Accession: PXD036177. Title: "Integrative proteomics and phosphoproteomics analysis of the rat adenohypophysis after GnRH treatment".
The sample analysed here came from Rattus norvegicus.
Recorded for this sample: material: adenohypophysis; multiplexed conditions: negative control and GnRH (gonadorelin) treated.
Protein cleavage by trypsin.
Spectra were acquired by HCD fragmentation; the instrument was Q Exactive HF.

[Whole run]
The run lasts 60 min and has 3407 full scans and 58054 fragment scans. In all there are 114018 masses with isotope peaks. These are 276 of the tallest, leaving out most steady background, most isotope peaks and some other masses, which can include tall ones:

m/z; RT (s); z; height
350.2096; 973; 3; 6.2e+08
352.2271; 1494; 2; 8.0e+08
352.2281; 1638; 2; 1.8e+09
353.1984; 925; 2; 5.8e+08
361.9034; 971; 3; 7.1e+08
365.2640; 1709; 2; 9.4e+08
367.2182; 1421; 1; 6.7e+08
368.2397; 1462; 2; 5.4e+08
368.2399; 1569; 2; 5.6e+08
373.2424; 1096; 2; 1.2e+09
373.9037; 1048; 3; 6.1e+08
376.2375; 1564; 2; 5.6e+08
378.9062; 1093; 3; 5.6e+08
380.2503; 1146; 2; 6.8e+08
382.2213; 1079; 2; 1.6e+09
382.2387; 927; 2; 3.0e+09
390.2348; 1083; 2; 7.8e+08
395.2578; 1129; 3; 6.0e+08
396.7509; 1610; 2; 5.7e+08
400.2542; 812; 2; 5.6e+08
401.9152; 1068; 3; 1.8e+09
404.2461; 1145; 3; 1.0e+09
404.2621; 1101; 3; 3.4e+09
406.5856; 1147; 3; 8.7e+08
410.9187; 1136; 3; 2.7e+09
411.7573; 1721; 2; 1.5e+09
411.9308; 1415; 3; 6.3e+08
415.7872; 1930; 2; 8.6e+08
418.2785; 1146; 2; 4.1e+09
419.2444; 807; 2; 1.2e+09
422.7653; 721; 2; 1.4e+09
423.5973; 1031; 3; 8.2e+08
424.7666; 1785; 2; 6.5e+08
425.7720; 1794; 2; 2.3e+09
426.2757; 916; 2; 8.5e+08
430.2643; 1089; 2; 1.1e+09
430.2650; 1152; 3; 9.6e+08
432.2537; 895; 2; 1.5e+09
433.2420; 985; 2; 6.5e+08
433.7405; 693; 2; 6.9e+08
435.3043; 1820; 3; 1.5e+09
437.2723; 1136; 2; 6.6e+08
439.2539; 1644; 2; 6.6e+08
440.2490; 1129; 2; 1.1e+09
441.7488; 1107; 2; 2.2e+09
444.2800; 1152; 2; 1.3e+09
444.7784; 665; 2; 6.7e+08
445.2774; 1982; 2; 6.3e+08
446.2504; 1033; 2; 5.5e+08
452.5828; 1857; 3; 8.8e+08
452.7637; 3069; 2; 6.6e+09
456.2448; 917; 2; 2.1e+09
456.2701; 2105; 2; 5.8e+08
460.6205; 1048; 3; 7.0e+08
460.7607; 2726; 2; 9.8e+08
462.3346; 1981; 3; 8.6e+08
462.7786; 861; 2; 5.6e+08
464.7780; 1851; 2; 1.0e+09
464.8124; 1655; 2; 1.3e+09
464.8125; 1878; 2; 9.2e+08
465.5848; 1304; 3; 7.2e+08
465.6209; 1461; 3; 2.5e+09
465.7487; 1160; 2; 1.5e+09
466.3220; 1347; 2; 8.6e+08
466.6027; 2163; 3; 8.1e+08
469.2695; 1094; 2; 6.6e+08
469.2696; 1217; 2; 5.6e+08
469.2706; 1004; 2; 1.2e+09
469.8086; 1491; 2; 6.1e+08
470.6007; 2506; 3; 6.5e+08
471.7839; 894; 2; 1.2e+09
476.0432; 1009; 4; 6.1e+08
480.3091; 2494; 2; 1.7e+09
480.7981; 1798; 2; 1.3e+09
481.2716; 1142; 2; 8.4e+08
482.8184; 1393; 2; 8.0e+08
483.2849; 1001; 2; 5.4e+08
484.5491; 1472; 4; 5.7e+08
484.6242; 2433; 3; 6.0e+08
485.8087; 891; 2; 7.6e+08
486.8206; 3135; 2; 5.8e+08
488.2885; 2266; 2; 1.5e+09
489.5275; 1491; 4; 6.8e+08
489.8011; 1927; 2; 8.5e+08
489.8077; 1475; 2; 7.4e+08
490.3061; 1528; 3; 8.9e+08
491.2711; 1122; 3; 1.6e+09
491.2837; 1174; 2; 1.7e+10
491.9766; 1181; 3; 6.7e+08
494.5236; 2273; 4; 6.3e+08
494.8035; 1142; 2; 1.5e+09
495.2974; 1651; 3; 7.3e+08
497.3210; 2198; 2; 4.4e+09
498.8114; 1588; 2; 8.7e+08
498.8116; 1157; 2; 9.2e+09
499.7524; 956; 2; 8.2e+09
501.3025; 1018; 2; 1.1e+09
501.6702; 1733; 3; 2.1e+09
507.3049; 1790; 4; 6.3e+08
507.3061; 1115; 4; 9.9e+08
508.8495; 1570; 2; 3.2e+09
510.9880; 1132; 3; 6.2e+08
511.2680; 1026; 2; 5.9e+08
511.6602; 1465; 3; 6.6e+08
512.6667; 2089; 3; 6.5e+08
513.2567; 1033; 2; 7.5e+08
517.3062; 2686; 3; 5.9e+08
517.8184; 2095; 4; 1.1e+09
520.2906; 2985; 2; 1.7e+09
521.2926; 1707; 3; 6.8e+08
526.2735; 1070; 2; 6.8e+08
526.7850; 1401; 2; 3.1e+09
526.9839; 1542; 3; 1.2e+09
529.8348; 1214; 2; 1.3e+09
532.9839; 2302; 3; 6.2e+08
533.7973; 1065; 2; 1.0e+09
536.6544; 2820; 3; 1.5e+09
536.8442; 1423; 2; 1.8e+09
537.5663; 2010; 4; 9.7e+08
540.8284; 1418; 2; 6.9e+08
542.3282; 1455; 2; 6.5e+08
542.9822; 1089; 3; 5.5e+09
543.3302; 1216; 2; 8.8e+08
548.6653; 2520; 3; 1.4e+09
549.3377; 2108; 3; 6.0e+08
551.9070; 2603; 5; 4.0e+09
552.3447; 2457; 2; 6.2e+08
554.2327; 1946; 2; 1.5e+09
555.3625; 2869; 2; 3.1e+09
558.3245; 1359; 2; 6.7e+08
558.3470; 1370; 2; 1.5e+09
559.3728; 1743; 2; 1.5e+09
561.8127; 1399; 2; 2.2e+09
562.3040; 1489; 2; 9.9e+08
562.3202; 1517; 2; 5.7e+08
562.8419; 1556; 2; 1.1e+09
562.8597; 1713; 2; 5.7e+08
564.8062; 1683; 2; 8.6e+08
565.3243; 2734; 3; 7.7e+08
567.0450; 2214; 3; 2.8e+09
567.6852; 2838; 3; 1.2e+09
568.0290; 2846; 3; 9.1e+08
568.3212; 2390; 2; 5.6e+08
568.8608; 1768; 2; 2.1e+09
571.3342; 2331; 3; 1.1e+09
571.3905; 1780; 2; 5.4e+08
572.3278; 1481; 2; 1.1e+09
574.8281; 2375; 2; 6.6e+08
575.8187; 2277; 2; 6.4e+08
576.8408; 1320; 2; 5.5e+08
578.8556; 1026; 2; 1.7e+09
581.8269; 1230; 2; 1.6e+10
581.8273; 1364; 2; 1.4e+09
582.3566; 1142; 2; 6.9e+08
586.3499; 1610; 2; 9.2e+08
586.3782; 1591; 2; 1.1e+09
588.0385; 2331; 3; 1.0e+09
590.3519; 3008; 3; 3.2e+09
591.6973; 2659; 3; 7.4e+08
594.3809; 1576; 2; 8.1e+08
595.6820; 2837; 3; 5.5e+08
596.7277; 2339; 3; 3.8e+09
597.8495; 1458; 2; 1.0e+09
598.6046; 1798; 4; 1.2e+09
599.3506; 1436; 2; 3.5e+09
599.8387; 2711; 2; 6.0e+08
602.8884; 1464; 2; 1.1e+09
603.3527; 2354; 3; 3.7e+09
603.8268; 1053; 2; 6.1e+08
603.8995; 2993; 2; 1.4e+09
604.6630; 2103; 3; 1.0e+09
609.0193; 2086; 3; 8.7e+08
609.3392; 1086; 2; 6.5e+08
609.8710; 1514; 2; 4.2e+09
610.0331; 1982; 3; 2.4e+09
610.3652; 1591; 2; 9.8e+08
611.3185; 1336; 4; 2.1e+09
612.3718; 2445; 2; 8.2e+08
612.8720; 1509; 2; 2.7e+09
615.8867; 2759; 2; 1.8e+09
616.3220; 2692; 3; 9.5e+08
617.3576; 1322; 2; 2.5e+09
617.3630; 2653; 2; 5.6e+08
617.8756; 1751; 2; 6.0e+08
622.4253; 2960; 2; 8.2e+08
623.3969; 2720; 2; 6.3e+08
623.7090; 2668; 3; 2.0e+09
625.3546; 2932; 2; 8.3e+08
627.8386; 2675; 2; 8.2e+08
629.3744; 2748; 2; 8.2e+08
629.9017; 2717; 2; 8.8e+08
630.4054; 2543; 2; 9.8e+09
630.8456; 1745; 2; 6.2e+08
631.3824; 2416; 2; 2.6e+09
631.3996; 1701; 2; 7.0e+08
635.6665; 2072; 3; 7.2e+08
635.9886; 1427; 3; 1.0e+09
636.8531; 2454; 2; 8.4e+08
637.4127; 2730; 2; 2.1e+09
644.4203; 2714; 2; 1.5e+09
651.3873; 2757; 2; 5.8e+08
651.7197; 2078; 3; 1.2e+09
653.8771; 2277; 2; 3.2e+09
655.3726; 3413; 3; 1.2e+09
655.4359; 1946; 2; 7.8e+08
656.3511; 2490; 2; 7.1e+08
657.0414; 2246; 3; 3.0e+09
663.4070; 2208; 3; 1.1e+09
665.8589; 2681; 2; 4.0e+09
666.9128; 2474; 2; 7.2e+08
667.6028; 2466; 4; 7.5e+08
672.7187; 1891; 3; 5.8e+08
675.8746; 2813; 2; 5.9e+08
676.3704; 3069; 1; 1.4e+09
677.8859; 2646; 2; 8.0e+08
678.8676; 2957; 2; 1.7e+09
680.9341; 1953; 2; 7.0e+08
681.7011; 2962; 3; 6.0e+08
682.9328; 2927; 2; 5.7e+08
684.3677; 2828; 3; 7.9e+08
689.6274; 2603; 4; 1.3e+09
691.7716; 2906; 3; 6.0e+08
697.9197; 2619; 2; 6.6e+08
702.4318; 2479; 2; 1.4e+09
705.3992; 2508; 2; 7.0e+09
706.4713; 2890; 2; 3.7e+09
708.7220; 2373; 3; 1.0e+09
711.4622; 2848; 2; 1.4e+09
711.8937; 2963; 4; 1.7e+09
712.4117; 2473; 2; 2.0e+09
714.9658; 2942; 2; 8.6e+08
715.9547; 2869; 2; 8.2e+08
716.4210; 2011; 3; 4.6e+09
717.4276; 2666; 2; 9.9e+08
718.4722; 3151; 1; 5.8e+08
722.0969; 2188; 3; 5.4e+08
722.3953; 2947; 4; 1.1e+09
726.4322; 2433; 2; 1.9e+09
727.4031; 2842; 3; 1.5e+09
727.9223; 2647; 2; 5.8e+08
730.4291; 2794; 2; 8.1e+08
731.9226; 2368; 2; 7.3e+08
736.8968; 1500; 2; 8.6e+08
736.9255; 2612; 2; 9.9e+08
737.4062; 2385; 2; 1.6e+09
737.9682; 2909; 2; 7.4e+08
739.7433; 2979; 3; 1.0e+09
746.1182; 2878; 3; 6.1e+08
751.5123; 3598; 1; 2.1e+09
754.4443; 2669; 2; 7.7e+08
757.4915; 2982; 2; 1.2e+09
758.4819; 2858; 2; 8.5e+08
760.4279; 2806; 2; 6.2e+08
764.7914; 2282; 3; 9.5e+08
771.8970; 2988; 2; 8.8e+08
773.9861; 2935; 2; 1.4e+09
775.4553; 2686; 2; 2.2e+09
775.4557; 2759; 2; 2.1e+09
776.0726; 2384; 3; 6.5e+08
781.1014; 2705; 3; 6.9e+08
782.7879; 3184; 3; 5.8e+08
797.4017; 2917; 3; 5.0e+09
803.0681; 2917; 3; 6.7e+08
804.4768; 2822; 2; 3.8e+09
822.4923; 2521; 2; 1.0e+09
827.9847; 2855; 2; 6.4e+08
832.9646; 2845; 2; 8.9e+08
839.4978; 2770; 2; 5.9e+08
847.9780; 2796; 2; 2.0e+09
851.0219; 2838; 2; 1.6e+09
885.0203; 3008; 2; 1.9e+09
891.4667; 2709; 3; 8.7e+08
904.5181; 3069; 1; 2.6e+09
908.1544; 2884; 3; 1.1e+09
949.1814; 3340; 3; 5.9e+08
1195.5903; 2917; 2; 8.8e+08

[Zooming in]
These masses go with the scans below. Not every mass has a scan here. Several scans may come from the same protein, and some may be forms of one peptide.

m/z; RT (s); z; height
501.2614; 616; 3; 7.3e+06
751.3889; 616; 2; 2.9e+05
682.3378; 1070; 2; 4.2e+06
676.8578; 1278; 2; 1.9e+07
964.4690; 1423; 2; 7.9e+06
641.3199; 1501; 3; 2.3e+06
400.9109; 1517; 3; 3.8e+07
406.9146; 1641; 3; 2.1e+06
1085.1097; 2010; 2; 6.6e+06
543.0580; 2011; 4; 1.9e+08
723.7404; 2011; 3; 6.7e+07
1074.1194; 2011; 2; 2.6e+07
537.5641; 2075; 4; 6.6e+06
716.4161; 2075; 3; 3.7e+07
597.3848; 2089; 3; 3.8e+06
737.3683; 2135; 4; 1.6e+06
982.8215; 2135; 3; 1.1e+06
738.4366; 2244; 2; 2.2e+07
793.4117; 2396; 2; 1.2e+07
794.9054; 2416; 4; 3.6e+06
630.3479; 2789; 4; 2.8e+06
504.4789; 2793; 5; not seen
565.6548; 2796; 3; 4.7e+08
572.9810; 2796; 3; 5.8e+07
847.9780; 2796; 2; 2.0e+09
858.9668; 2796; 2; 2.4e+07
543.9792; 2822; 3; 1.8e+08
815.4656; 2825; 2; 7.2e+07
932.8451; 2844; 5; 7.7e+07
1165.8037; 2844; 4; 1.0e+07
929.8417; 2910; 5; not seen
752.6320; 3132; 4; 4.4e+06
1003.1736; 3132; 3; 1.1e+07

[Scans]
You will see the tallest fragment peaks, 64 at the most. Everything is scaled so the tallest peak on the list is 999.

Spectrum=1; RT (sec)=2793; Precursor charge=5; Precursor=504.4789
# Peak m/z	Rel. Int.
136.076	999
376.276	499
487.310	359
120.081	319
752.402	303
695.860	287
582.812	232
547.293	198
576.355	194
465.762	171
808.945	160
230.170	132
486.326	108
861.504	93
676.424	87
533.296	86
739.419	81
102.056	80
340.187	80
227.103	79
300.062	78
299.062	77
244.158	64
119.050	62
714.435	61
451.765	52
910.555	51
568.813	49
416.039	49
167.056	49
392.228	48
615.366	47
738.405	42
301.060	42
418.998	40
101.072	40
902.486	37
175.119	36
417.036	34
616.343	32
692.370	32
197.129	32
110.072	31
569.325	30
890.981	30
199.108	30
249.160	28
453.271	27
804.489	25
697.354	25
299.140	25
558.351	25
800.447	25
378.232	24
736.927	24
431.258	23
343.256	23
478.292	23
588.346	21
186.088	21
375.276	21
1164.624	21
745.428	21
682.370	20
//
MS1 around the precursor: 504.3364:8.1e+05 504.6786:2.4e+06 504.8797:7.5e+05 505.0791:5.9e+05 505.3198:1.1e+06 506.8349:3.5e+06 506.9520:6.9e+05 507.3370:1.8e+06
Potential peptides:
#1 [TMT6plex]-RHPYFYAPELLYYAEK[TMT6plex]: 99%
Protein: Albumin (Alb, P02770)
Ion assignments:
102.06,imm. E
110.07,imm. H
120.08,imm. F
136.08,imm. Y
199.11,int(PE-28)
227.10,int(PE)
230.17,whole tag
244.16,y2-18^2+
340.19,int(PEL)
376.28,y1
392.23,b4^2+
453.27,int(PELL)
465.76,b5^2+
487.31,y2-18
547.29,b6^2+
558.35,y3-18
576.36,y3
582.81,b7^2+
695.86,b9^2+
739.42,y4
752.40,b10^2+
808.95,b11^2+
902.49,y5
1164.62,b7

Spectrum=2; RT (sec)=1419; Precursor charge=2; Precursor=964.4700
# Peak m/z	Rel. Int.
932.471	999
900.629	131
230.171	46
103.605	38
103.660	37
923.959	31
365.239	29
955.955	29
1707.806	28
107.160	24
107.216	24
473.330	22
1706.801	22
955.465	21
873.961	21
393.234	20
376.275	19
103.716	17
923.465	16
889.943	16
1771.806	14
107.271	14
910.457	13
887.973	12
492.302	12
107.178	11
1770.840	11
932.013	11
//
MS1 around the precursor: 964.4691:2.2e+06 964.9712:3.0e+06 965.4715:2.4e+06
Potential peptides:
#1 [TMT6plex]-YM[Oxidation]C[Carbamidomethyl]ENQATISSK[TMT6plex] with a sodium ion in place of a proton (+21.982 Da); the site is not settled: 35%
#2 something else: 65%
Protein: Albumin (Alb, P02770), if the peptide is right
Ion assignments:
230.17,whole tag
365.24,a1
376.28,y1
393.23,b1
932.47,p-64^2+
955.47,p-18^2+
955.96,p-17^2+

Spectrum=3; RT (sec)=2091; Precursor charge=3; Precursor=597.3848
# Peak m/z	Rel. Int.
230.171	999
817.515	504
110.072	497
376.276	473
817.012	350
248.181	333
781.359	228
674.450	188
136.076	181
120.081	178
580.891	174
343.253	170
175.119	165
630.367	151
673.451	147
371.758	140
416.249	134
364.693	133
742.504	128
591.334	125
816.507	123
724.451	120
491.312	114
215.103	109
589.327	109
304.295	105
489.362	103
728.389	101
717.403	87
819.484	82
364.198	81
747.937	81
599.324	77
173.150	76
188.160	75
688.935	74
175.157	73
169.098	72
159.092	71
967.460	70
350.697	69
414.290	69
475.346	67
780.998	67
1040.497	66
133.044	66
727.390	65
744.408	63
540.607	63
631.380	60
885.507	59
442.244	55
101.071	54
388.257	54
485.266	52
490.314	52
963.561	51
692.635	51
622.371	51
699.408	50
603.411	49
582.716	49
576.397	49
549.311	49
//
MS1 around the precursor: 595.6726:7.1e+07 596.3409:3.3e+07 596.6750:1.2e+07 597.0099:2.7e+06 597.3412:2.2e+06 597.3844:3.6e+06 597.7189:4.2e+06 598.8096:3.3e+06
Potential peptides:
#1 [TMT6plex]-LATDVTK[TMT6plex]INK[TMT6plex]: 99%
Protein: Albumin (Alb, P02770)
Ion assignments:
230.17,whole tag
343.25,b1
376.28,y1
414.29,b2
490.31,y2
580.89,y6^2+
603.41,y3
630.37,b4
688.94,y8^2+
724.45,y9^2+

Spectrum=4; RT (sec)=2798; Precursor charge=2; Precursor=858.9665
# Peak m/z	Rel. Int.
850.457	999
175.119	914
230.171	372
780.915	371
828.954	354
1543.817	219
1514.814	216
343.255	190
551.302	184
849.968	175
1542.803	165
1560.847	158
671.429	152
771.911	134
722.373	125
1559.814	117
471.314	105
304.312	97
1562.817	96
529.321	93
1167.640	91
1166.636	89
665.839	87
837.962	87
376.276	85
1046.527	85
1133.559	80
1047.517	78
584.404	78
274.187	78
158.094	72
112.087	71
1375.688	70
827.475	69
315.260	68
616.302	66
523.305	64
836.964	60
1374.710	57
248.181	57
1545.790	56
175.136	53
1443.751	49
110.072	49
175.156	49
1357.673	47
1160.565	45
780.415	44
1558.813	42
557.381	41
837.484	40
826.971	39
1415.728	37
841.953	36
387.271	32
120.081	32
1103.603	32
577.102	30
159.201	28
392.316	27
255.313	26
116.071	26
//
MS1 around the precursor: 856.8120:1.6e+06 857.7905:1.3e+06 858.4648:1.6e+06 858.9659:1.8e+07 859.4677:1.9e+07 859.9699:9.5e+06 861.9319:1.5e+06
Potential peptides:
#1 [TMT6plex]-LGEYGFQNAVLVR and a sodium ion in place of a proton (+21.982 Da), position not fixed by the fragments: 90%
Protein: Albumin (Alb, P02770)
Ion assignments:
112.09,imm. R-17
120.08,imm. F
158.09,y1-17
175.12,y1
230.17,whole tag
274.19,y2
315.26,a1
343.26,b1
387.27,y3
523.31,a3
551.30,b3
557.38,y5
671.43,y6
849.97,p-18^2+
850.46,p-17^2+
1046.53,b7
1160.57,b8
1166.64,y10
1167.64,y10 13C
1357.67,y12-17
1443.75,b11
1514.81,a12
1542.80,b12
1543.82,b12 13C

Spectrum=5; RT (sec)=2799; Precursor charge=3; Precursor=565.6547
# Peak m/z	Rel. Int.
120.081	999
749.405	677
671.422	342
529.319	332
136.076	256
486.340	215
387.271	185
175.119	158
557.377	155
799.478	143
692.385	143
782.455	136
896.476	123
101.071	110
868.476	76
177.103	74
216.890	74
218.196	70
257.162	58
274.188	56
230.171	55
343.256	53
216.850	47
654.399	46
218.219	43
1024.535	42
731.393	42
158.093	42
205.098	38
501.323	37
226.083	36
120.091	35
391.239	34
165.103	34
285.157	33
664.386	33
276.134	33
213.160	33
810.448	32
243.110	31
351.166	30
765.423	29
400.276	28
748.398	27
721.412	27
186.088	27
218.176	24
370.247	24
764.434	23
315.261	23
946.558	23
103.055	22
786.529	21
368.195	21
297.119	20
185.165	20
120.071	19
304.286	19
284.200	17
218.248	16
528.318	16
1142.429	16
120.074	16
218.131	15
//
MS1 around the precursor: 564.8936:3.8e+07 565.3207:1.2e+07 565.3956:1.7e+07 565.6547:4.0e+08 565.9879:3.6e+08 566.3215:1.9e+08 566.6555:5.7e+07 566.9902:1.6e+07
Against scan 4, the neutral mass is about 21.98 Da lighter. Recurring here: scan 4's b1, y1, y2, y3, y5 and y6. Moved by the same mass: that scan's b3 to 529.32, b7 to 1024.54.
Potential peptides:
#1 [TMT6plex]-LGEYGFQNAVLVR: 99%
Protein: Albumin (Alb, P02770)
Ion assignments:
101.07,imm. Q
120.08,imm. F
136.08,imm. Y
158.09,y1-17
175.12,y1
177.10,int(GF-28)
185.17,int(VL-28)
186.09,int(NA)
205.10,int(GF)
213.16,int(VL)
230.17,whole tag
243.11,int(QN)
257.16,y2-17
274.19,y2
276.13,int(FQ)
284.20,int(AVL)
285.16,int(NAV)
315.26,a1
343.26,b1
370.25,y3-17
387.27,y3
400.28,b2
486.34,y4
501.32,a3
529.32,b3
557.38,y5
654.40,y6-17
664.39,a4
671.42,y6
692.39,b4
721.41,a5
731.39,b5-18
749.41,b5
782.46,y7-17
799.48,y7
868.48,a6
896.48,b6
946.56,y8
1024.54,b7

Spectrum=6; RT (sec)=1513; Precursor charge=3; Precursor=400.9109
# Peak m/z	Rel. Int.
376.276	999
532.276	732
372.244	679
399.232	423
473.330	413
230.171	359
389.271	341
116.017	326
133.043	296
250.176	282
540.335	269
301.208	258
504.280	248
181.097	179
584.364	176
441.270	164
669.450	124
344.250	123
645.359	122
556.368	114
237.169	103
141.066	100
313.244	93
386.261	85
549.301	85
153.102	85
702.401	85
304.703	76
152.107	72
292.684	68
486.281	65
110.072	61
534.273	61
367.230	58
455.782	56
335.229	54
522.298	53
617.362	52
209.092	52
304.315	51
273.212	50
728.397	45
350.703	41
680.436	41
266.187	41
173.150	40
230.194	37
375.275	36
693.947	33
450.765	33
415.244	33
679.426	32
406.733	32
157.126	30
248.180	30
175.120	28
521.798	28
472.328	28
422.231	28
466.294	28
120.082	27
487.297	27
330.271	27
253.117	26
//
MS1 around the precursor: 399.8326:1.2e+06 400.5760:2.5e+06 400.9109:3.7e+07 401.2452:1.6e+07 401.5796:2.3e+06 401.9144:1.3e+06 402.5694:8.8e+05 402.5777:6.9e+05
Potential peptides:
#1 [TMT6plex]-AAC[Carbamidomethyl]LT[Dehydrated]PK[TMT6plex]: 90%
Protein: Albumin (Alb, P02770)
Ion assignments:
133.04,imm. C(cam)
153.10,int(T[Dehydrated]P-28)
181.10,int(T[Dehydrated]P)
230.17,whole tag
237.17,y2^2+
273.21,a1
301.21,b1
335.23,y4^2+
344.25,a2
372.24,b2
376.28,y1
406.73,y5-17^2+
415.24,y5^2+
450.77,y6^2+
473.33,y2
504.28,a3
532.28,b3
556.37,y3
617.36,a4
645.36,b4
669.45,y4
728.40,b5

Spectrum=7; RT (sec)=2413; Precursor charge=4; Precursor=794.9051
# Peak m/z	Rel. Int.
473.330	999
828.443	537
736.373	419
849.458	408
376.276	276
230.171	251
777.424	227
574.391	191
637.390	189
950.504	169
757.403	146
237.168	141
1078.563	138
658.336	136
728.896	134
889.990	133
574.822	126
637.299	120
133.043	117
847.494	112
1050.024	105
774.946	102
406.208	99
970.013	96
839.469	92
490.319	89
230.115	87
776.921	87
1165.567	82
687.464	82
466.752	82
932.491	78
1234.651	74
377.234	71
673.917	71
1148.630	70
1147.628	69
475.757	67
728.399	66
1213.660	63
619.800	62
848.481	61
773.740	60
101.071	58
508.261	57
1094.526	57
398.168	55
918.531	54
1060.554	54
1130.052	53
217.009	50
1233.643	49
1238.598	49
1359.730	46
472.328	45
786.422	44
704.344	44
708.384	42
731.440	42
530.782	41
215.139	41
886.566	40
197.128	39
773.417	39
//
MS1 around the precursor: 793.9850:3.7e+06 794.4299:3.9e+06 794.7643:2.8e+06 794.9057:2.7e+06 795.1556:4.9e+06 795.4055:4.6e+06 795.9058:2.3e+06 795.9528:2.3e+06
Relative to scan 6, this peptide measures about 1975.88 Da heavier. Recurring here: that scan's y1, y2 and y2^2+.
Potential peptides:
#1 [TMT6plex]-YN[Deamidated]EVLTQC[Carbamidomethyl]C[Carbamidomethyl]TESDK[TMT6plex]AAC[Carbamidomethyl]LTPK[TMT6plex]: 98%
Protein: Albumin (Alb, P02770)
Ion assignments:
101.07,imm. Q
133.04,imm. C(cam)
197.13,int(LT-18)
215.14,int(LT)
230.12,int(TQ)
230.17,whole tag
237.17,y2^2+
376.28,y1
473.33,y2
508.26,b2
637.30,b3
673.92,y8^2+
687.46,y4
736.37,b4
774.95,y10^2+
839.47,y11^2+
847.49,y5
849.46,b5
889.99,y12^2+
918.53,y6
932.49,b6-18
950.50,b6
970.01,y13^2+
1050.02,y14^2+
1060.55,b7-18
1078.56,b7
1094.53,b14^2+
1130.05,b15^2+
1165.57,b16^2+
1238.60,b8

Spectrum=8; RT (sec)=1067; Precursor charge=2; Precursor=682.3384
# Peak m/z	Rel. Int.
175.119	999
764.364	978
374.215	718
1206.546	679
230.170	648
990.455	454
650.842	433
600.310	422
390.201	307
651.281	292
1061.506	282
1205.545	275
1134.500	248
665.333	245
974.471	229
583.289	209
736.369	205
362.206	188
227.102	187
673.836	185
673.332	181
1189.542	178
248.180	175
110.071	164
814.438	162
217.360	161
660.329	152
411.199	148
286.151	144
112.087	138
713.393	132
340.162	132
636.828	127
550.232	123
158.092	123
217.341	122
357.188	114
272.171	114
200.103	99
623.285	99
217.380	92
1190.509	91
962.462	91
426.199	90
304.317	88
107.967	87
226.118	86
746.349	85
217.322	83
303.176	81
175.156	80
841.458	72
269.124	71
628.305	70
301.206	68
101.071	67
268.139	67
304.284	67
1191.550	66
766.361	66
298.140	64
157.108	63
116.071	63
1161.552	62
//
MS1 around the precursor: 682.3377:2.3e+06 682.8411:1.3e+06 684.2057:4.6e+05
Potential peptides:
#1 [TMT6plex]-C[Carbamidomethyl]C[Carbamidomethyl]TLPEAQR: 99%
Protein: Albumin (Alb, P02770)
Ion assignments:
101.07,imm. Q
112.09,imm. R-17
157.11,y1-18
158.09,y1-17
175.12,y1
200.10,int(AQ)
227.10,int(PE)
230.17,whole tag
286.15,y2-17
298.14,int(PEA)
303.18,y2
357.19,y3-17
362.21,a1
374.22,y3
390.20,b1
426.20,int(PEAQ)
550.23,b2
583.29,y5-17
600.31,y5
623.29,a3
651.28,b3
673.33,p-18^2+
673.84,p-18^2+ 13C
713.39,y6
736.37,a4
746.35,b4-18
764.36,b4
814.44,y7
962.46,a6
974.47,y8
990.46,b6
1061.51,b7
1161.55,a8
1189.54,b8

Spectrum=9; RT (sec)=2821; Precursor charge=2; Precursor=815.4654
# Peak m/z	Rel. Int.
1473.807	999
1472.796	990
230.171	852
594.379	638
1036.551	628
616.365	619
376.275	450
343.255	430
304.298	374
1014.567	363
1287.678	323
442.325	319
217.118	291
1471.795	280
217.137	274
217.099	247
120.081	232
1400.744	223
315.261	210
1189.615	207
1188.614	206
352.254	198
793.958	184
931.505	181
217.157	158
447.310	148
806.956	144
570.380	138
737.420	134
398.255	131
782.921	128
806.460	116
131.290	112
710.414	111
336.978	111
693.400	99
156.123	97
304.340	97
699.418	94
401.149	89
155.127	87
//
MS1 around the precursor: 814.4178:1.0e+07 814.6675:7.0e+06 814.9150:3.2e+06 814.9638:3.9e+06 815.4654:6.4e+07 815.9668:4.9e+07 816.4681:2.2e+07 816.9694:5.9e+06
Potential peptides:
#1 [TMT6plex]-LVQEVTDFAK[TMT6plex] with a sodium ion in place of a proton (+21.982 Da); the site is not settled: 90%
Protein: Albumin (Alb, P02770)
Ion assignments:
120.08,imm. F
230.17,whole tag
315.26,a1
343.26,b1
376.28,y1
442.33,b2
447.31,y2
570.38,b3
594.38,y3
699.42,b4
806.46,p-18^2+
806.96,p-17^2+
931.51,y6
1036.55,b7
1188.61,y8
1189.62,y8 13C
1287.68,y9

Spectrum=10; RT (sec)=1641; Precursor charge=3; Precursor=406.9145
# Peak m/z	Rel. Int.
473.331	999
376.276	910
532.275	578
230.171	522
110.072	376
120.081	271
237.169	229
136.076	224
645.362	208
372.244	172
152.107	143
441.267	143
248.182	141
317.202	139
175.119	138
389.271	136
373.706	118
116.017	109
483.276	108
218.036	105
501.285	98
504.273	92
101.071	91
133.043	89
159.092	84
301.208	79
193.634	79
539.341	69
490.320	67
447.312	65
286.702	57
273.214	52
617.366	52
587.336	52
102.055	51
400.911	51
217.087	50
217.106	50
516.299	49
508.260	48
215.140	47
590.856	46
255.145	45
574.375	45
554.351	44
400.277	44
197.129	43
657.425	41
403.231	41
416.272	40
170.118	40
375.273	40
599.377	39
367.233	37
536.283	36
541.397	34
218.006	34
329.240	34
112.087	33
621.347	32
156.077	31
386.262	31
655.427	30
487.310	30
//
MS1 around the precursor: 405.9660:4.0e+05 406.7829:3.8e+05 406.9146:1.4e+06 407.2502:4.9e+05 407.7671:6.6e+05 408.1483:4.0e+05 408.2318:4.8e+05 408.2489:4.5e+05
Compared with scan 6, the neutral mass is about 18.01 Da heavier. The peaks in common include that scan's b1, b2, b3, b4, y1, y2 and y2^2+. Moved by the same mass: that scan's y3 to 574.38.
Potential peptides:
#1 [TMT6plex]-AAC[Carbamidomethyl]LTPK[TMT6plex]: 99%
Protein: Albumin (Alb, P02770)
Ion assignments:
133.04,imm. C(cam)
197.13,int(LT-18)
215.14,int(LT)
230.17,whole tag
237.17,y2^2+
273.21,a1
301.21,b1
372.24,b2
376.28,y1
400.91,p-18^3+
473.33,y2
532.28,b3
574.38,y3
617.37,a4
645.36,b4

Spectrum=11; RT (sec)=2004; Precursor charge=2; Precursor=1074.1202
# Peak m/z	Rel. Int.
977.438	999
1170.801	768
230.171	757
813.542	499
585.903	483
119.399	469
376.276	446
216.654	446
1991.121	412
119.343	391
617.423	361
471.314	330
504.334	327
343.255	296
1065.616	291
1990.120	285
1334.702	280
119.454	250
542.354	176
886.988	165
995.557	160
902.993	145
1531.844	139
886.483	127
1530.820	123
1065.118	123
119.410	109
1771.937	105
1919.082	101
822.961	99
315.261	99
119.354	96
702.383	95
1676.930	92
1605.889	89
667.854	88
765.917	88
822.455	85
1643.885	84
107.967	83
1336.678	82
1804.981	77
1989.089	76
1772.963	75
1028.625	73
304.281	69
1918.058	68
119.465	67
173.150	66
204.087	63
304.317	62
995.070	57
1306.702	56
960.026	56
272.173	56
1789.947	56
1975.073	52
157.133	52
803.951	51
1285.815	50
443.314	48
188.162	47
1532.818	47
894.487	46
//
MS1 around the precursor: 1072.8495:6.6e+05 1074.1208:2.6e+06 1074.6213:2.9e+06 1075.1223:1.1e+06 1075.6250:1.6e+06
Potential peptides:
#1 [TMT6plex]-LQAC[Carbamidomethyl]C[Carbamidomethyl]DK[TMT6plex]PVLQK[TMT6plex]: 99%
Protein: Albumin (Alb, P02770)
Ion assignments:
230.17,whole tag
315.26,a1
343.26,b1
376.28,y1
443.31,a2
471.31,b2
504.33,y2
542.35,b3
585.90,y6^2+
617.42,y3
667.85,b7^2+
702.38,b4
765.92,b9^2+
813.54,y5
822.46,b10^2+
822.96,b10^2+ 13C
886.48,b11^2+
886.99,b11^2+ 13C
894.49,y11-17^2+
902.99,y11^2+
977.44,b6
1065.12,p-18^2+
1065.62,p-17^2+
1170.80,y6
1285.82,y7
1306.70,a7
1334.70,b7
1530.82,b9
1605.89,y9
1643.89,b10
1676.93,y10
1804.98,y11

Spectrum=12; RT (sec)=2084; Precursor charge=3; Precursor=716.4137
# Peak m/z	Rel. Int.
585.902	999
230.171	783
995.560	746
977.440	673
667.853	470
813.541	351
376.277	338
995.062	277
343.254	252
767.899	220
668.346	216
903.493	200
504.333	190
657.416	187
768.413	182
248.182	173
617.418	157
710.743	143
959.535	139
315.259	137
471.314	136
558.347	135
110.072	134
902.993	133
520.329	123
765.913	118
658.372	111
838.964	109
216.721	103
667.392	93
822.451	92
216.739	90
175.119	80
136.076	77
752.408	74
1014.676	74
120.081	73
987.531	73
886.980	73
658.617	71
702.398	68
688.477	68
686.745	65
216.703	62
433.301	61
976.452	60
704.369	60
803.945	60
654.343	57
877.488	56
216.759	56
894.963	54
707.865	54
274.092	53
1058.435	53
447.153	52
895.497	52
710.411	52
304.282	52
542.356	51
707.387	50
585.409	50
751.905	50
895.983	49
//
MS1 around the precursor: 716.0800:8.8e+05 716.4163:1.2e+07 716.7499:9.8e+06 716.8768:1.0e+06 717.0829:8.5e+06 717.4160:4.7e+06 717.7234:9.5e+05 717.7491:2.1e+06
The same neutral mass as scan 11, at another charge. Shared peaks include that scan's b9^2+, b10^2+, y1, y2, y3, y5, y6^2+ and y11^2+.
Potential peptides:
#1 [TMT6plex]-LQAC[Carbamidomethyl]C[Carbamidomethyl]DK[TMT6plex]PVLQK[TMT6plex]: 99%
Protein: Albumin (Alb, P02770)
Ion assignments:
230.17,whole tag
315.26,a1
343.25,b1
376.28,y1
471.31,b2
504.33,y2
542.36,b3
585.90,y6^2+
617.42,y3
667.85,b7^2+
707.87,b8-17^2+
710.41,p-18^3+
710.74,p-17^3+
765.91,b9^2+
813.54,y5
822.45,b10^2+
838.96,y10^2+
902.99,y11^2+
903.49,y11^2+ 13C
977.44,b6

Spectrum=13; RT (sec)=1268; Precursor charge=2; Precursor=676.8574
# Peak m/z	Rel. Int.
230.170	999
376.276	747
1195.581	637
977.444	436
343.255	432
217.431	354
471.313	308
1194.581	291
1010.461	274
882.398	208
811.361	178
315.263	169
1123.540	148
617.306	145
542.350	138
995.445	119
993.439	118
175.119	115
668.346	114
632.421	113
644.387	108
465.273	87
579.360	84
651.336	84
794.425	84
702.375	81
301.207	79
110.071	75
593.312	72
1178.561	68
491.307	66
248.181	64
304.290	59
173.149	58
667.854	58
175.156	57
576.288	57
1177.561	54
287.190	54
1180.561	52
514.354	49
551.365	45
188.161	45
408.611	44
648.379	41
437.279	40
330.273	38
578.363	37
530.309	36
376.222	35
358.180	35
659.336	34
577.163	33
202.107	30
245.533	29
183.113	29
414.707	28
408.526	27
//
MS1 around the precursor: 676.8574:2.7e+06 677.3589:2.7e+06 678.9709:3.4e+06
Relative to scan 12, this peptide measures about 794.52 Da lighter. The peaks in common include that scan's b1, b2, b3, b6 and y1.
Potential peptides:
#1 [TMT6plex]-LQAC[Carbamidomethyl]C[Carbamidomethyl]DK[TMT6plex]: 99%
Protein: Albumin (Alb, P02770)
Ion assignments:
230.17,whole tag
315.26,a1
343.26,b1
376.28,y1
471.31,b2
491.31,y2
514.35,a3
542.35,b3
651.34,y3
667.85,p-18^2+
668.35,p-17^2+
702.38,b4
811.36,y4
882.40,y5
977.44,b6
993.44,y6-17
1010.46,y6

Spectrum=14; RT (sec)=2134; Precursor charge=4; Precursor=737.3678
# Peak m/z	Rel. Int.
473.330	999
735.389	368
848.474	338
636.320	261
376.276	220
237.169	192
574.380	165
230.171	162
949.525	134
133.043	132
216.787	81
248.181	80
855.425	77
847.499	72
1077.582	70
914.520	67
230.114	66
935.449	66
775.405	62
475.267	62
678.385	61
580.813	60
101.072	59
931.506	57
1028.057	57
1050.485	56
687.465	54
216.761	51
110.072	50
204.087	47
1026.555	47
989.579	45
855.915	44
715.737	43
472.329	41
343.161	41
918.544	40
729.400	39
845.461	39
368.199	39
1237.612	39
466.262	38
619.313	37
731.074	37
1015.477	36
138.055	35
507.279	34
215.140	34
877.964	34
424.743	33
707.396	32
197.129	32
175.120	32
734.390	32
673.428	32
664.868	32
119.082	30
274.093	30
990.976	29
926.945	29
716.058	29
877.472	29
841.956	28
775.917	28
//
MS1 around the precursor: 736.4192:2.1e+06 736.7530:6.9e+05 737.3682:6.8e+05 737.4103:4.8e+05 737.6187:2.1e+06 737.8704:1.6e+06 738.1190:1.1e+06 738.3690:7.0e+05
Relative to scan 7, the neutral mass is about 230.15 Da lighter. Recurring here: that scan's y1, y2, y2^2+, y4, y5 and y6. Shifted by that mass, divided by the ion's charge: scan 7's b5 to 619.31, b16^2+ to 1050.49.
Potential peptides:
#1 YNEVLTQC[Carbamidomethyl]C[Carbamidomethyl]TESDK[TMT6plex]AAC[Carbamidomethyl]LTPK[TMT6plex]: 90%
Protein: Albumin (Alb, P02770)
Ion assignments:
101.07,imm. Q
133.04,imm. C(cam)
230.17,whole tag
237.17,y2^2+
343.16,int(NEV)
376.28,y1
473.33,y2
574.38,y3
619.31,b5
687.47,y4
847.50,y5
918.54,y6
989.58,y7
1050.49,b16^2+

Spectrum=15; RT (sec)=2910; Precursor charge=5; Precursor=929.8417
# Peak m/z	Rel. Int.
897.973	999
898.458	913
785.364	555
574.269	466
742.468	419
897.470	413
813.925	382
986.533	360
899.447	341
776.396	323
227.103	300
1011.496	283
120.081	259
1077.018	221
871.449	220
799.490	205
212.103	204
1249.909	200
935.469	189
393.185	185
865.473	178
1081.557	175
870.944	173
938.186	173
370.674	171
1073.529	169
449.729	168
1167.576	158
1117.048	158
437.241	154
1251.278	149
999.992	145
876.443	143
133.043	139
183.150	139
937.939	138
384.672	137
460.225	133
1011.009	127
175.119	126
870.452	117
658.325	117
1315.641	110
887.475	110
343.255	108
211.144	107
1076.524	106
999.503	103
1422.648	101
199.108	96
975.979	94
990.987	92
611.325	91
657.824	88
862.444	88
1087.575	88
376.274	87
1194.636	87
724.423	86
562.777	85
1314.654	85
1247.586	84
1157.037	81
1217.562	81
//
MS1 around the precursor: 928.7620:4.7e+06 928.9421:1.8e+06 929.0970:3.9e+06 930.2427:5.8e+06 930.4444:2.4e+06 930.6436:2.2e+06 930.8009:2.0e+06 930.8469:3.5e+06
Potential peptides:
#1 [TMT6plex]-DDNPNLPPFQ[Deamidated]RPEAEAMC[Carbamidomethyl]TSFQENPTSFLGHYLHEVAR: 50%
#2 [TMT6plex]-DDNPNLPPFQRPEAEAMC[Carbamidomethyl]TSFQ[Deamidated]ENPTSFLGHYLHEVAR: 25%
#3 [TMT6plex]-DDNPNLPPFQRPEAEAMC[Carbamidomethyl]TSFQEN[Deamidated]PTSFLGHYLHEVAR: 10%
Protein: Albumin (Alb, P02770)
Ion assignments for the first candidate:
120.08,imm. F
133.04,imm. C(cam)
175.12,y1
460.23,b2
574.27,b3
611.33,y5
724.42,y6
785.36,b5
813.93,y14^2+
862.44,y15-17^2+
870.45,y7-17
870.94,y15^2+
871.45,y15^2+ 13C
887.48,y7
898.46,b6
935.47,y16^2+
975.98,b15^2+
990.99,y17-17^2+
999.50,y17^2+
1011.50,b16^2+
1077.02,b17^2+
1081.56,y9
1157.04,b18^2+
1194.64,y10
1217.56,y31^3+
1249.91,y32^3+

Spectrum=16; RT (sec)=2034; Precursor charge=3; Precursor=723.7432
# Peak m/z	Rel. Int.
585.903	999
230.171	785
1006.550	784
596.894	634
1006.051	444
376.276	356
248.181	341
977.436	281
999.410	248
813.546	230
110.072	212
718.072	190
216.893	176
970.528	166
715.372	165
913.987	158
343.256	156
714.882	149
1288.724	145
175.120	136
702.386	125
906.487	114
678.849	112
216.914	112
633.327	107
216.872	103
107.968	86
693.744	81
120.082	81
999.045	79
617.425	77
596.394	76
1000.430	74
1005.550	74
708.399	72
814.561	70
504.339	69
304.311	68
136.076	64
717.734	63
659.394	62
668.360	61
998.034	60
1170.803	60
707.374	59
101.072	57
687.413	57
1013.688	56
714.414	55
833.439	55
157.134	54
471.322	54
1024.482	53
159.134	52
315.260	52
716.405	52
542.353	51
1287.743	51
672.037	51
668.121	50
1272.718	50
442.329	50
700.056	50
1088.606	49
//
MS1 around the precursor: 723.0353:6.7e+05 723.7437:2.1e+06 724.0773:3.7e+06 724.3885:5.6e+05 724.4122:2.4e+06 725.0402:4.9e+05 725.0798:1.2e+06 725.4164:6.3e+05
Against scan 11, the neutral mass is about 21.98 Da heavier. Shared peaks include scan 11's b3, b4, y1, y2, y3, y5, y6 and y6^2+. Shifted by that mass, divided by the ion's charge: scan 11's b6 to 999.41, b7^2+ to 678.85, b10^2+ to 833.44, y11^2+ to 913.99.
Potential peptides:
#1 [TMT6plex]-LQAC[Carbamidomethyl]C[Carbamidomethyl]DK[TMT6plex]PVLQK[TMT6plex] and a sodium ion in place of a proton (+21.982 Da), position not fixed by the fragments: 90%
Protein: Albumin (Alb, P02770)
Ion assignments:
101.07,imm. Q
230.17,whole tag
315.26,a1
343.26,b1
376.28,y1
471.32,b2
504.34,y2
542.35,b3
585.90,y6^2+
617.43,y3
678.85,b7^2+
702.39,b4
717.73,p-18^3+
718.07,p-17^3+
813.55,y5
833.44,b10^2+
913.99,y11^2+
999.41,b6
1170.80,y6

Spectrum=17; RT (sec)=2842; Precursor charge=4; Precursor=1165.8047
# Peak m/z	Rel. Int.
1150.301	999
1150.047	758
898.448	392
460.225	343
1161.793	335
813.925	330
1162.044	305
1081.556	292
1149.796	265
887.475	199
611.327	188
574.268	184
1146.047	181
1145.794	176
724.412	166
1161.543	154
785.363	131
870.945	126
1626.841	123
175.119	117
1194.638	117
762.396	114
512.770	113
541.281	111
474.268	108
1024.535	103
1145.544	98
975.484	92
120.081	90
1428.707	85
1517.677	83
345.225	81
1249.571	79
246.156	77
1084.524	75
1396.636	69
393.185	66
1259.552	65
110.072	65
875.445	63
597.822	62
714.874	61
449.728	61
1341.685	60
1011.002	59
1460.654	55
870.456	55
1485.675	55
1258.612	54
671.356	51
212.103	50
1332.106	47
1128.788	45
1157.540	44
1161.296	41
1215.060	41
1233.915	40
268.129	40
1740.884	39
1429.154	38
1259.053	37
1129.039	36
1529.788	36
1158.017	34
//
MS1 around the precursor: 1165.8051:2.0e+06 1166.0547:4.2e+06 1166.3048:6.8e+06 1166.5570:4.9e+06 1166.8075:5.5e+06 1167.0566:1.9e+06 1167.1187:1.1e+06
Potential peptides:
#1 [TMT6plex]-DDNPNLPPFQRPEAEAM[Oxidation]C[Carbamidomethyl]TSFQENPTSFLGHYLHEVAR: 99%
Protein: Albumin (Alb, P02770)
Ion assignments:
110.07,imm. H
120.08,imm. F
175.12,y1
212.10,int(NP)
246.16,y2
345.23,y3
460.23,b2
474.27,y4
512.77,y8^2+
541.28,y9^2+
574.27,b3
597.82,y10^2+
611.33,y5
671.36,y11^2+
714.87,y12^2+
724.41,y6
762.40,b11^2+
785.36,b5
813.93,y14^2+
870.46,y7-17
870.95,y15^2+
875.45,b13^2+
887.48,y7
898.45,b6
975.48,b15^2+
1011.00,b16^2+
1024.54,y8
1081.56,y9
1084.52,b17^2+
1149.80,p-64^4+
1150.05,p-64^4+ 13C
1150.30,p-64^4+ 13C2
1161.30,p-18^4+
1161.54,p-17^4+
1161.79,p-17^4+ 13C
1162.04,p-17^4+ 13C2
1194.64,y10
1215.06,b19^2+
1249.57,b20-18^2+
1332.11,b21^2+
1460.65,b23^2+
1517.68,b24^2+
1529.79,y13
1626.84,y14
1740.88,y15

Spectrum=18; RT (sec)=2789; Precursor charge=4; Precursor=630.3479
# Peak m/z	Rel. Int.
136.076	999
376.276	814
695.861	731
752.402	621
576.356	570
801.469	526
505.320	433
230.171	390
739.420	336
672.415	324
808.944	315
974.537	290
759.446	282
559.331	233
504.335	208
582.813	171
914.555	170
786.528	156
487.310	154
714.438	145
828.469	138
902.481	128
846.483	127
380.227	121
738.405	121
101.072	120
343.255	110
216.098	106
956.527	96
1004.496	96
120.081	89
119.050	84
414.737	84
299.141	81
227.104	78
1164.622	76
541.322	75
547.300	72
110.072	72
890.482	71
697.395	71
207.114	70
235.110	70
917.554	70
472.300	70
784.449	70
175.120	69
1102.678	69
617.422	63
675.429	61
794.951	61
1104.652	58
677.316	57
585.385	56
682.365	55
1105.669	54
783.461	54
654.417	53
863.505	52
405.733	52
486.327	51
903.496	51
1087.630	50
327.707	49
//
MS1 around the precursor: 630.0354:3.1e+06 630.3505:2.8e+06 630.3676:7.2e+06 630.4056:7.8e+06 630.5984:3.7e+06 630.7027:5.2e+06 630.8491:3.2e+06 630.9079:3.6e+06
Same neutral mass as scan 1, in a different charge state and at about the same time. Recurring here: that scan's b7^2+, b9^2+, b10^2+, b11^2+, y1, y3, y4 and y5.
Potential peptides:
#1 [TMT6plex]-RHPYFYAPELLYYAEK[TMT6plex]: 99%
Protein: Albumin (Alb, P02770)
Ion assignments:
110.07,imm. H
120.08,imm. F
136.08,imm. Y
207.11,int(YA-28)
227.10,int(PE)
230.17,whole tag
235.11,int(YA)
376.28,y1
487.31,y2-18
505.32,y2
547.30,b6^2+
559.33,y3-17
576.36,y3
582.81,b7^2+
695.86,b9^2+
739.42,y4
752.40,b10^2+
808.94,b11^2+
890.48,b12^2+
902.48,y5
1164.62,b7

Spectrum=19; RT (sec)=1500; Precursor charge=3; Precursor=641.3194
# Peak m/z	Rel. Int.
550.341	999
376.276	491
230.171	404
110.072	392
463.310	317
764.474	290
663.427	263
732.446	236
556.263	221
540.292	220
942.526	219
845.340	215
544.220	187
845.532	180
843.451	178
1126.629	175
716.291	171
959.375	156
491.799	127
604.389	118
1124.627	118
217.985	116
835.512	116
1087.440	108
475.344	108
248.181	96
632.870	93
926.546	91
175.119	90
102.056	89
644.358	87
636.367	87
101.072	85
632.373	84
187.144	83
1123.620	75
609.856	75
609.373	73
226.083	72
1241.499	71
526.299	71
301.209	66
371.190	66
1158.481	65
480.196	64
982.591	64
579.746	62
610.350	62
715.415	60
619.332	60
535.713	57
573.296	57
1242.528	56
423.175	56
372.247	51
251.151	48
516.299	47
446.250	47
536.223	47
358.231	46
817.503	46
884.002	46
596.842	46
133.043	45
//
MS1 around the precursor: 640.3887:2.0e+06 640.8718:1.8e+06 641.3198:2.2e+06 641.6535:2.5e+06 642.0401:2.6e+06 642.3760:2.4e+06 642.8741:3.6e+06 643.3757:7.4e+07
Potential peptides:
#1 [TMT6plex]-YM[Dioxidation]C[Carbamidomethyl]ENQATISSK[TMT6plex]: 90%
Protein: Albumin (Alb, P02770)
Ion assignments:
101.07,imm. Q
102.06,imm. E
133.04,imm. C(cam)
230.17,whole tag
376.28,y1
463.31,y2
550.34,y3
556.26,b2
663.43,y4
716.29,b3
764.47,y5
817.50,y6-18
835.51,y6
845.34,b4
959.38,b5
1087.44,b6
1158.48,b7

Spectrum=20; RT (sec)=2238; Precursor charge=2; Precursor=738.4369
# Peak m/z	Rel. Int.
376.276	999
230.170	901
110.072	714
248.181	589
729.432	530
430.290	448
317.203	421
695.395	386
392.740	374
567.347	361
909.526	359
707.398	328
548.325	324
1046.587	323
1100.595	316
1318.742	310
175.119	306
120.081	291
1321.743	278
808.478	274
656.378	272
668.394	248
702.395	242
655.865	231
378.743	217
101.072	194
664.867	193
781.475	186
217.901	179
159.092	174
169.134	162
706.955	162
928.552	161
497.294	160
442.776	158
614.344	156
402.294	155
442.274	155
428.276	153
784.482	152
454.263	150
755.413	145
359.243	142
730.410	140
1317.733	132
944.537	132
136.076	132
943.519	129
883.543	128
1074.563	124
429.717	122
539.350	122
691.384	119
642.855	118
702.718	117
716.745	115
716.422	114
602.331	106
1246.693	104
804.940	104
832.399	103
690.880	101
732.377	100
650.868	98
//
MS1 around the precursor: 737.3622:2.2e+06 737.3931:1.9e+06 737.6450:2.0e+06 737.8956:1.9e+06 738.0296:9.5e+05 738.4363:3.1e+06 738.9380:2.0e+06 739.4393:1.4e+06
Potential peptides:
#1 [TMT6plex]-SIHTLFGDK[TMT6plex]: 80%
#2 [TMT6plex]-SLHTLFGDK[TMT6plex]: 20%
Protein: Albumin (Alb, P02770)
Ion assignments for the first candidate:
110.07,imm. H
120.08,imm. F
230.17,whole tag
317.20,b1
376.28,y1
402.29,a2
430.29,b2
539.35,a3
548.33,y3
567.35,b3
668.39,b4
695.40,y4
729.43,p-18^2+
781.48,b5
808.48,y5
909.53,y6
928.55,b6
1046.59,y7
1100.60,b8

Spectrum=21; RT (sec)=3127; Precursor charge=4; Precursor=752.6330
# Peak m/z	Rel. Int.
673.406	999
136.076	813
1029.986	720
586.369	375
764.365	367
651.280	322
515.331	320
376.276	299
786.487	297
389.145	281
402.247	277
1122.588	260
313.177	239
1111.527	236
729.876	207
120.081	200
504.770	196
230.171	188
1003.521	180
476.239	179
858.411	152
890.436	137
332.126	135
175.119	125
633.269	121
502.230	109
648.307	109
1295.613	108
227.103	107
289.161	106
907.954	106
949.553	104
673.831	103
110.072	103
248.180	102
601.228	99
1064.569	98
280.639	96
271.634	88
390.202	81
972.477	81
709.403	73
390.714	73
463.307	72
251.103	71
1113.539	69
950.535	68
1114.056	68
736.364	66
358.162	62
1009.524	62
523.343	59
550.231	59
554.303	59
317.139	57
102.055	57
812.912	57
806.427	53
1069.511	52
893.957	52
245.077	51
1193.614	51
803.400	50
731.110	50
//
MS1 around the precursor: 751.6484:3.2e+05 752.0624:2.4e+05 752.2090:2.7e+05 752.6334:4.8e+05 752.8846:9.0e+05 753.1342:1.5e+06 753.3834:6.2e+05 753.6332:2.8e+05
Compared with scan 8, the neutral mass is about 1643.84 Da heavier. The peaks in common include that scan's b1, b2, b3, b4 and y1.
Potential peptides:
#1 [TMT6plex]-C[Carbamidomethyl]C[Carbamidomethyl]TLPEAQRLPC[Carbamidomethyl]VEDYLSAILNR: 99%
Protein: Albumin (Alb, P02770)
Ion assignments:
102.06,imm. E
136.08,imm. Y
175.12,y1
227.10,int(PE)
230.17,whole tag
245.08,int(ED)
289.16,y2
390.20,b1
402.25,y3
515.33,y4
550.23,b2
586.37,y5
601.23,int(PC[Carbamidomethyl]VED)
633.27,b3-18
651.28,b3
673.41,y6
729.88,b10^2+
764.37,b4
786.49,y7
858.41,b12^2+
907.95,b13^2+
949.55,y8
972.48,b14^2+
1009.52,y17^2+
1029.99,b15^2+
1064.57,y9
1111.53,b16^2+
1114.06,y19-17^2+
1122.59,y19^2+
1193.61,y10

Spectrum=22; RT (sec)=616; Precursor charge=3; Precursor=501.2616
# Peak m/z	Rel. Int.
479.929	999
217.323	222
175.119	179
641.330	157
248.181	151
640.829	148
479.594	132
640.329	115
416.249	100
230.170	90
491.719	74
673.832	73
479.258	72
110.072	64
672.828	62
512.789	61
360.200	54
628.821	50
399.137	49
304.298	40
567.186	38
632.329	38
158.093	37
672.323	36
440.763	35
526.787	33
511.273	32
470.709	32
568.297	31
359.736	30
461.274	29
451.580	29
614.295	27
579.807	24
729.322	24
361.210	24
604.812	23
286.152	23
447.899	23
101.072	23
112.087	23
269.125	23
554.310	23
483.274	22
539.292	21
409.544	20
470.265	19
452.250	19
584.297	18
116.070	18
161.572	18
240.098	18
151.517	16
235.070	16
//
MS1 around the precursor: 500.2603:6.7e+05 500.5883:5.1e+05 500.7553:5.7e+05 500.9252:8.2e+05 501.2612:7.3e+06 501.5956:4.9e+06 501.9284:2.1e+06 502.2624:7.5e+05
Potential peptides:
#1 [TMT6plex]-MK[TMT6plex]C[Carbamidomethyl]SSM[Oxidation]QR: 90%
Protein: Albumin (Alb, P02770)
Ion assignments:
101.07,imm. Q
112.09,imm. R-17
158.09,y1-17
175.12,y1
230.17,whole tag
269.13,y4^2+
286.15,y2-17
359.74,b2^2+
361.21,b1
479.93,p-64^3+
483.27,b4^2+
526.79,b5^2+

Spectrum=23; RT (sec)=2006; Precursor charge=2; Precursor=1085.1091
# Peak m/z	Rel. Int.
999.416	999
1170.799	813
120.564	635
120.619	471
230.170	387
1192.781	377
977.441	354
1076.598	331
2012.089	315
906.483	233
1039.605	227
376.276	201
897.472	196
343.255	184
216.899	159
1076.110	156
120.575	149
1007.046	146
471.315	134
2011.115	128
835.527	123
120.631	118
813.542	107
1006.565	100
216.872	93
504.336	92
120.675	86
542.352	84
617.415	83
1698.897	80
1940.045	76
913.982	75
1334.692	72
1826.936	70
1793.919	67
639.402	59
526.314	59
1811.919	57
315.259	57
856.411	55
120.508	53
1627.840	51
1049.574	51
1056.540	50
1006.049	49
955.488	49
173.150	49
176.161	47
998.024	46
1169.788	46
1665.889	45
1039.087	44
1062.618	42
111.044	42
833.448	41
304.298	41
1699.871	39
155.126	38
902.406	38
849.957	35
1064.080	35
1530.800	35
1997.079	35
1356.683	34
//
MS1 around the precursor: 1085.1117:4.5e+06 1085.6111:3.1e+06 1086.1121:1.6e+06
Same neutral mass as scan 16, at another charge and at about the same time. Recurring here: scan 16's b6, b10^2+, y1, y2, y3, y5, y6 and y11^2+.
Potential peptides:
#1 [TMT6plex]-LQAC[Carbamidomethyl]C[Carbamidomethyl]DK[TMT6plex]PVLQK[TMT6plex] plus a sodium ion in place of a proton (+21.982 Da), site not determined: 90%
Protein: Albumin (Alb, P02770)
Ion assignments:
230.17,whole tag
315.26,a1
343.26,b1
376.28,y1
471.32,b2
504.34,y2
542.35,b3
617.42,y3
813.54,y5
833.45,b10^2+
849.96,y10^2+
897.47,b11^2+
913.98,y11^2+
999.42,b6
1076.11,p-18^2+
1076.60,p-17^2+
1170.80,y6
1356.68,b7
1665.89,b10
1698.90,y10
1793.92,b11
1826.94,y11

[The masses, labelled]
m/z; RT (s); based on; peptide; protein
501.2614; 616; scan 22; [TMT6plex]-MK[TMT6plex]C[Carbamidomethyl]SSM[Oxidation]QR; Alb
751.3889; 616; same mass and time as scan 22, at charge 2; [TMT6plex]-MK[TMT6plex]C[Carbamidomethyl]SSM[Oxidation]QR; Alb
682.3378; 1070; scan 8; [TMT6plex]-C[Carbamidomethyl]C[Carbamidomethyl]TLPEAQR; Alb
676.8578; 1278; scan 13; [TMT6plex]-LQAC[Carbamidomethyl]C[Carbamidomethyl]DK[TMT6plex]; Alb
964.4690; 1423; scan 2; [TMT6plex]-YM[Oxidation]C[Carbamidomethyl]ENQATISSK[TMT6plex] + a sodium ion in place of a proton (+21.982 Da) (site open) (only a guess); Alb, if the peptide is right
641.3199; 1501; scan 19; [TMT6plex]-YM[Dioxidation]C[Carbamidomethyl]ENQATISSK[TMT6plex]; Alb
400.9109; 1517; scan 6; [TMT6plex]-AAC[Carbamidomethyl]LT[Dehydrated]PK[TMT6plex]; Alb
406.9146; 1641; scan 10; [TMT6plex]-AAC[Carbamidomethyl]LTPK[TMT6plex]; Alb
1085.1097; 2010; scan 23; [TMT6plex]-LQAC[Carbamidomethyl]C[Carbamidomethyl]DK[TMT6plex]PVLQK[TMT6plex] and a sodium ion in place of a proton (+21.982 Da), position not fixed by the fragments; Alb
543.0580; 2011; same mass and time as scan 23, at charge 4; [TMT6plex]-LQAC[Carbamidomethyl]C[Carbamidomethyl]DK[TMT6plex]PVLQK[TMT6plex] with a sodium ion in place of a proton (+21.982 Da) (unlocalised); Alb
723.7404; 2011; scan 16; [TMT6plex]-LQAC[Carbamidomethyl]C[Carbamidomethyl]DK[TMT6plex]PVLQK[TMT6plex] + a sodium ion in place of a proton (+21.982 Da) (site open); Alb
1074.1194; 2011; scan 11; [TMT6plex]-LQAC[Carbamidomethyl]C[Carbamidomethyl]DK[TMT6plex]PVLQK[TMT6plex]; Alb
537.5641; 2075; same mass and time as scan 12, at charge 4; [TMT6plex]-LQAC[Carbamidomethyl]C[Carbamidomethyl]DK[TMT6plex]PVLQK[TMT6plex]; Alb
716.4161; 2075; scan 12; [TMT6plex]-LQAC[Carbamidomethyl]C[Carbamidomethyl]DK[TMT6plex]PVLQK[TMT6plex]; Alb
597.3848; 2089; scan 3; [TMT6plex]-LATDVTK[TMT6plex]INK[TMT6plex]; Alb
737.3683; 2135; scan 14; YNEVLTQC[Carbamidomethyl]C[Carbamidomethyl]TESDK[TMT6plex]AAC[Carbamidomethyl]LTPK[TMT6plex]; Alb
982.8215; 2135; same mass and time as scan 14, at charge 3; YNEVLTQC[Carbamidomethyl]C[Carbamidomethyl]TESDK[TMT6plex]AAC[Carbamidomethyl]LTPK[TMT6plex]; Alb
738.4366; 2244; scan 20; [TMT6plex]-SIHTLFGDK[TMT6plex] (I or L uncertain); Alb
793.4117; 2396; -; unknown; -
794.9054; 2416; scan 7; [TMT6plex]-YN[Deamidated]EVLTQC[Carbamidomethyl]C[Carbamidomethyl]TESDK[TMT6plex]AAC[Carbamidomethyl]LTPK[TMT6plex]; Alb
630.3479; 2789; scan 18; [TMT6plex]-RHPYFYAPELLYYAEK[TMT6plex]; Alb
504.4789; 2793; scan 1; [TMT6plex]-RHPYFYAPELLYYAEK[TMT6plex]; Alb
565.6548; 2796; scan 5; [TMT6plex]-LGEYGFQNAVLVR; Alb
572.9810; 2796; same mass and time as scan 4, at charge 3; [TMT6plex]-LGEYGFQNAVLVR with a sodium ion in place of a proton (+21.982 Da) (unlocalised); Alb
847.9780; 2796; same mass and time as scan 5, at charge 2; [TMT6plex]-LGEYGFQNAVLVR; Alb
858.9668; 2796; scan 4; [TMT6plex]-LGEYGFQNAVLVR and a sodium ion in place of a proton (+21.982 Da), position not fixed by the fragments; Alb
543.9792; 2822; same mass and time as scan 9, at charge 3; [TMT6plex]-LVQEVTDFAK[TMT6plex] plus a sodium ion in place of a proton (+21.982 Da), site not determined; Alb
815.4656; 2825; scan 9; [TMT6plex]-LVQEVTDFAK[TMT6plex] plus a sodium ion in place of a proton (+21.982 Da), site not determined; Alb
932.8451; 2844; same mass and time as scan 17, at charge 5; [TMT6plex]-DDNPNLPPFQRPEAEAM[Oxidation]C[Carbamidomethyl]TSFQENPTSFLGHYLHEVAR; Alb
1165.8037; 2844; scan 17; [TMT6plex]-DDNPNLPPFQRPEAEAM[Oxidation]C[Carbamidomethyl]TSFQENPTSFLGHYLHEVAR; Alb
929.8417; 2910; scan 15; [TMT6plex]-DDNPNLPPFQ[Deamidated]RPEAEAMC[Carbamidomethyl]TSFQENPTSFLGHYLHEVAR (site uncertain); Alb
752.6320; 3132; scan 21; [TMT6plex]-C[Carbamidomethyl]C[Carbamidomethyl]TLPEAQRLPC[Carbamidomethyl]VEDYLSAILNR; Alb
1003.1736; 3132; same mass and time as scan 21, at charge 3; [TMT6plex]-C[Carbamidomethyl]C[Carbamidomethyl]TLPEAQRLPC[Carbamidomethyl]VEDYLSAILNR; Alb

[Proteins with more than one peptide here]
- Scans 1, 3, 4, 5, 6, 7, 8, 9, 10, 11, 12, 13, 14, 15, 16, 17, 18, 19, 20, 21, 22 and 23: 14 peptides of Albumin (Alb, P02770). These scans cover residues 66-75, 89-97, 131-205, 222-229, 258-267, 287-310, 422-434 and 461-483 of its 608 residues. Scan 2 may belong here too.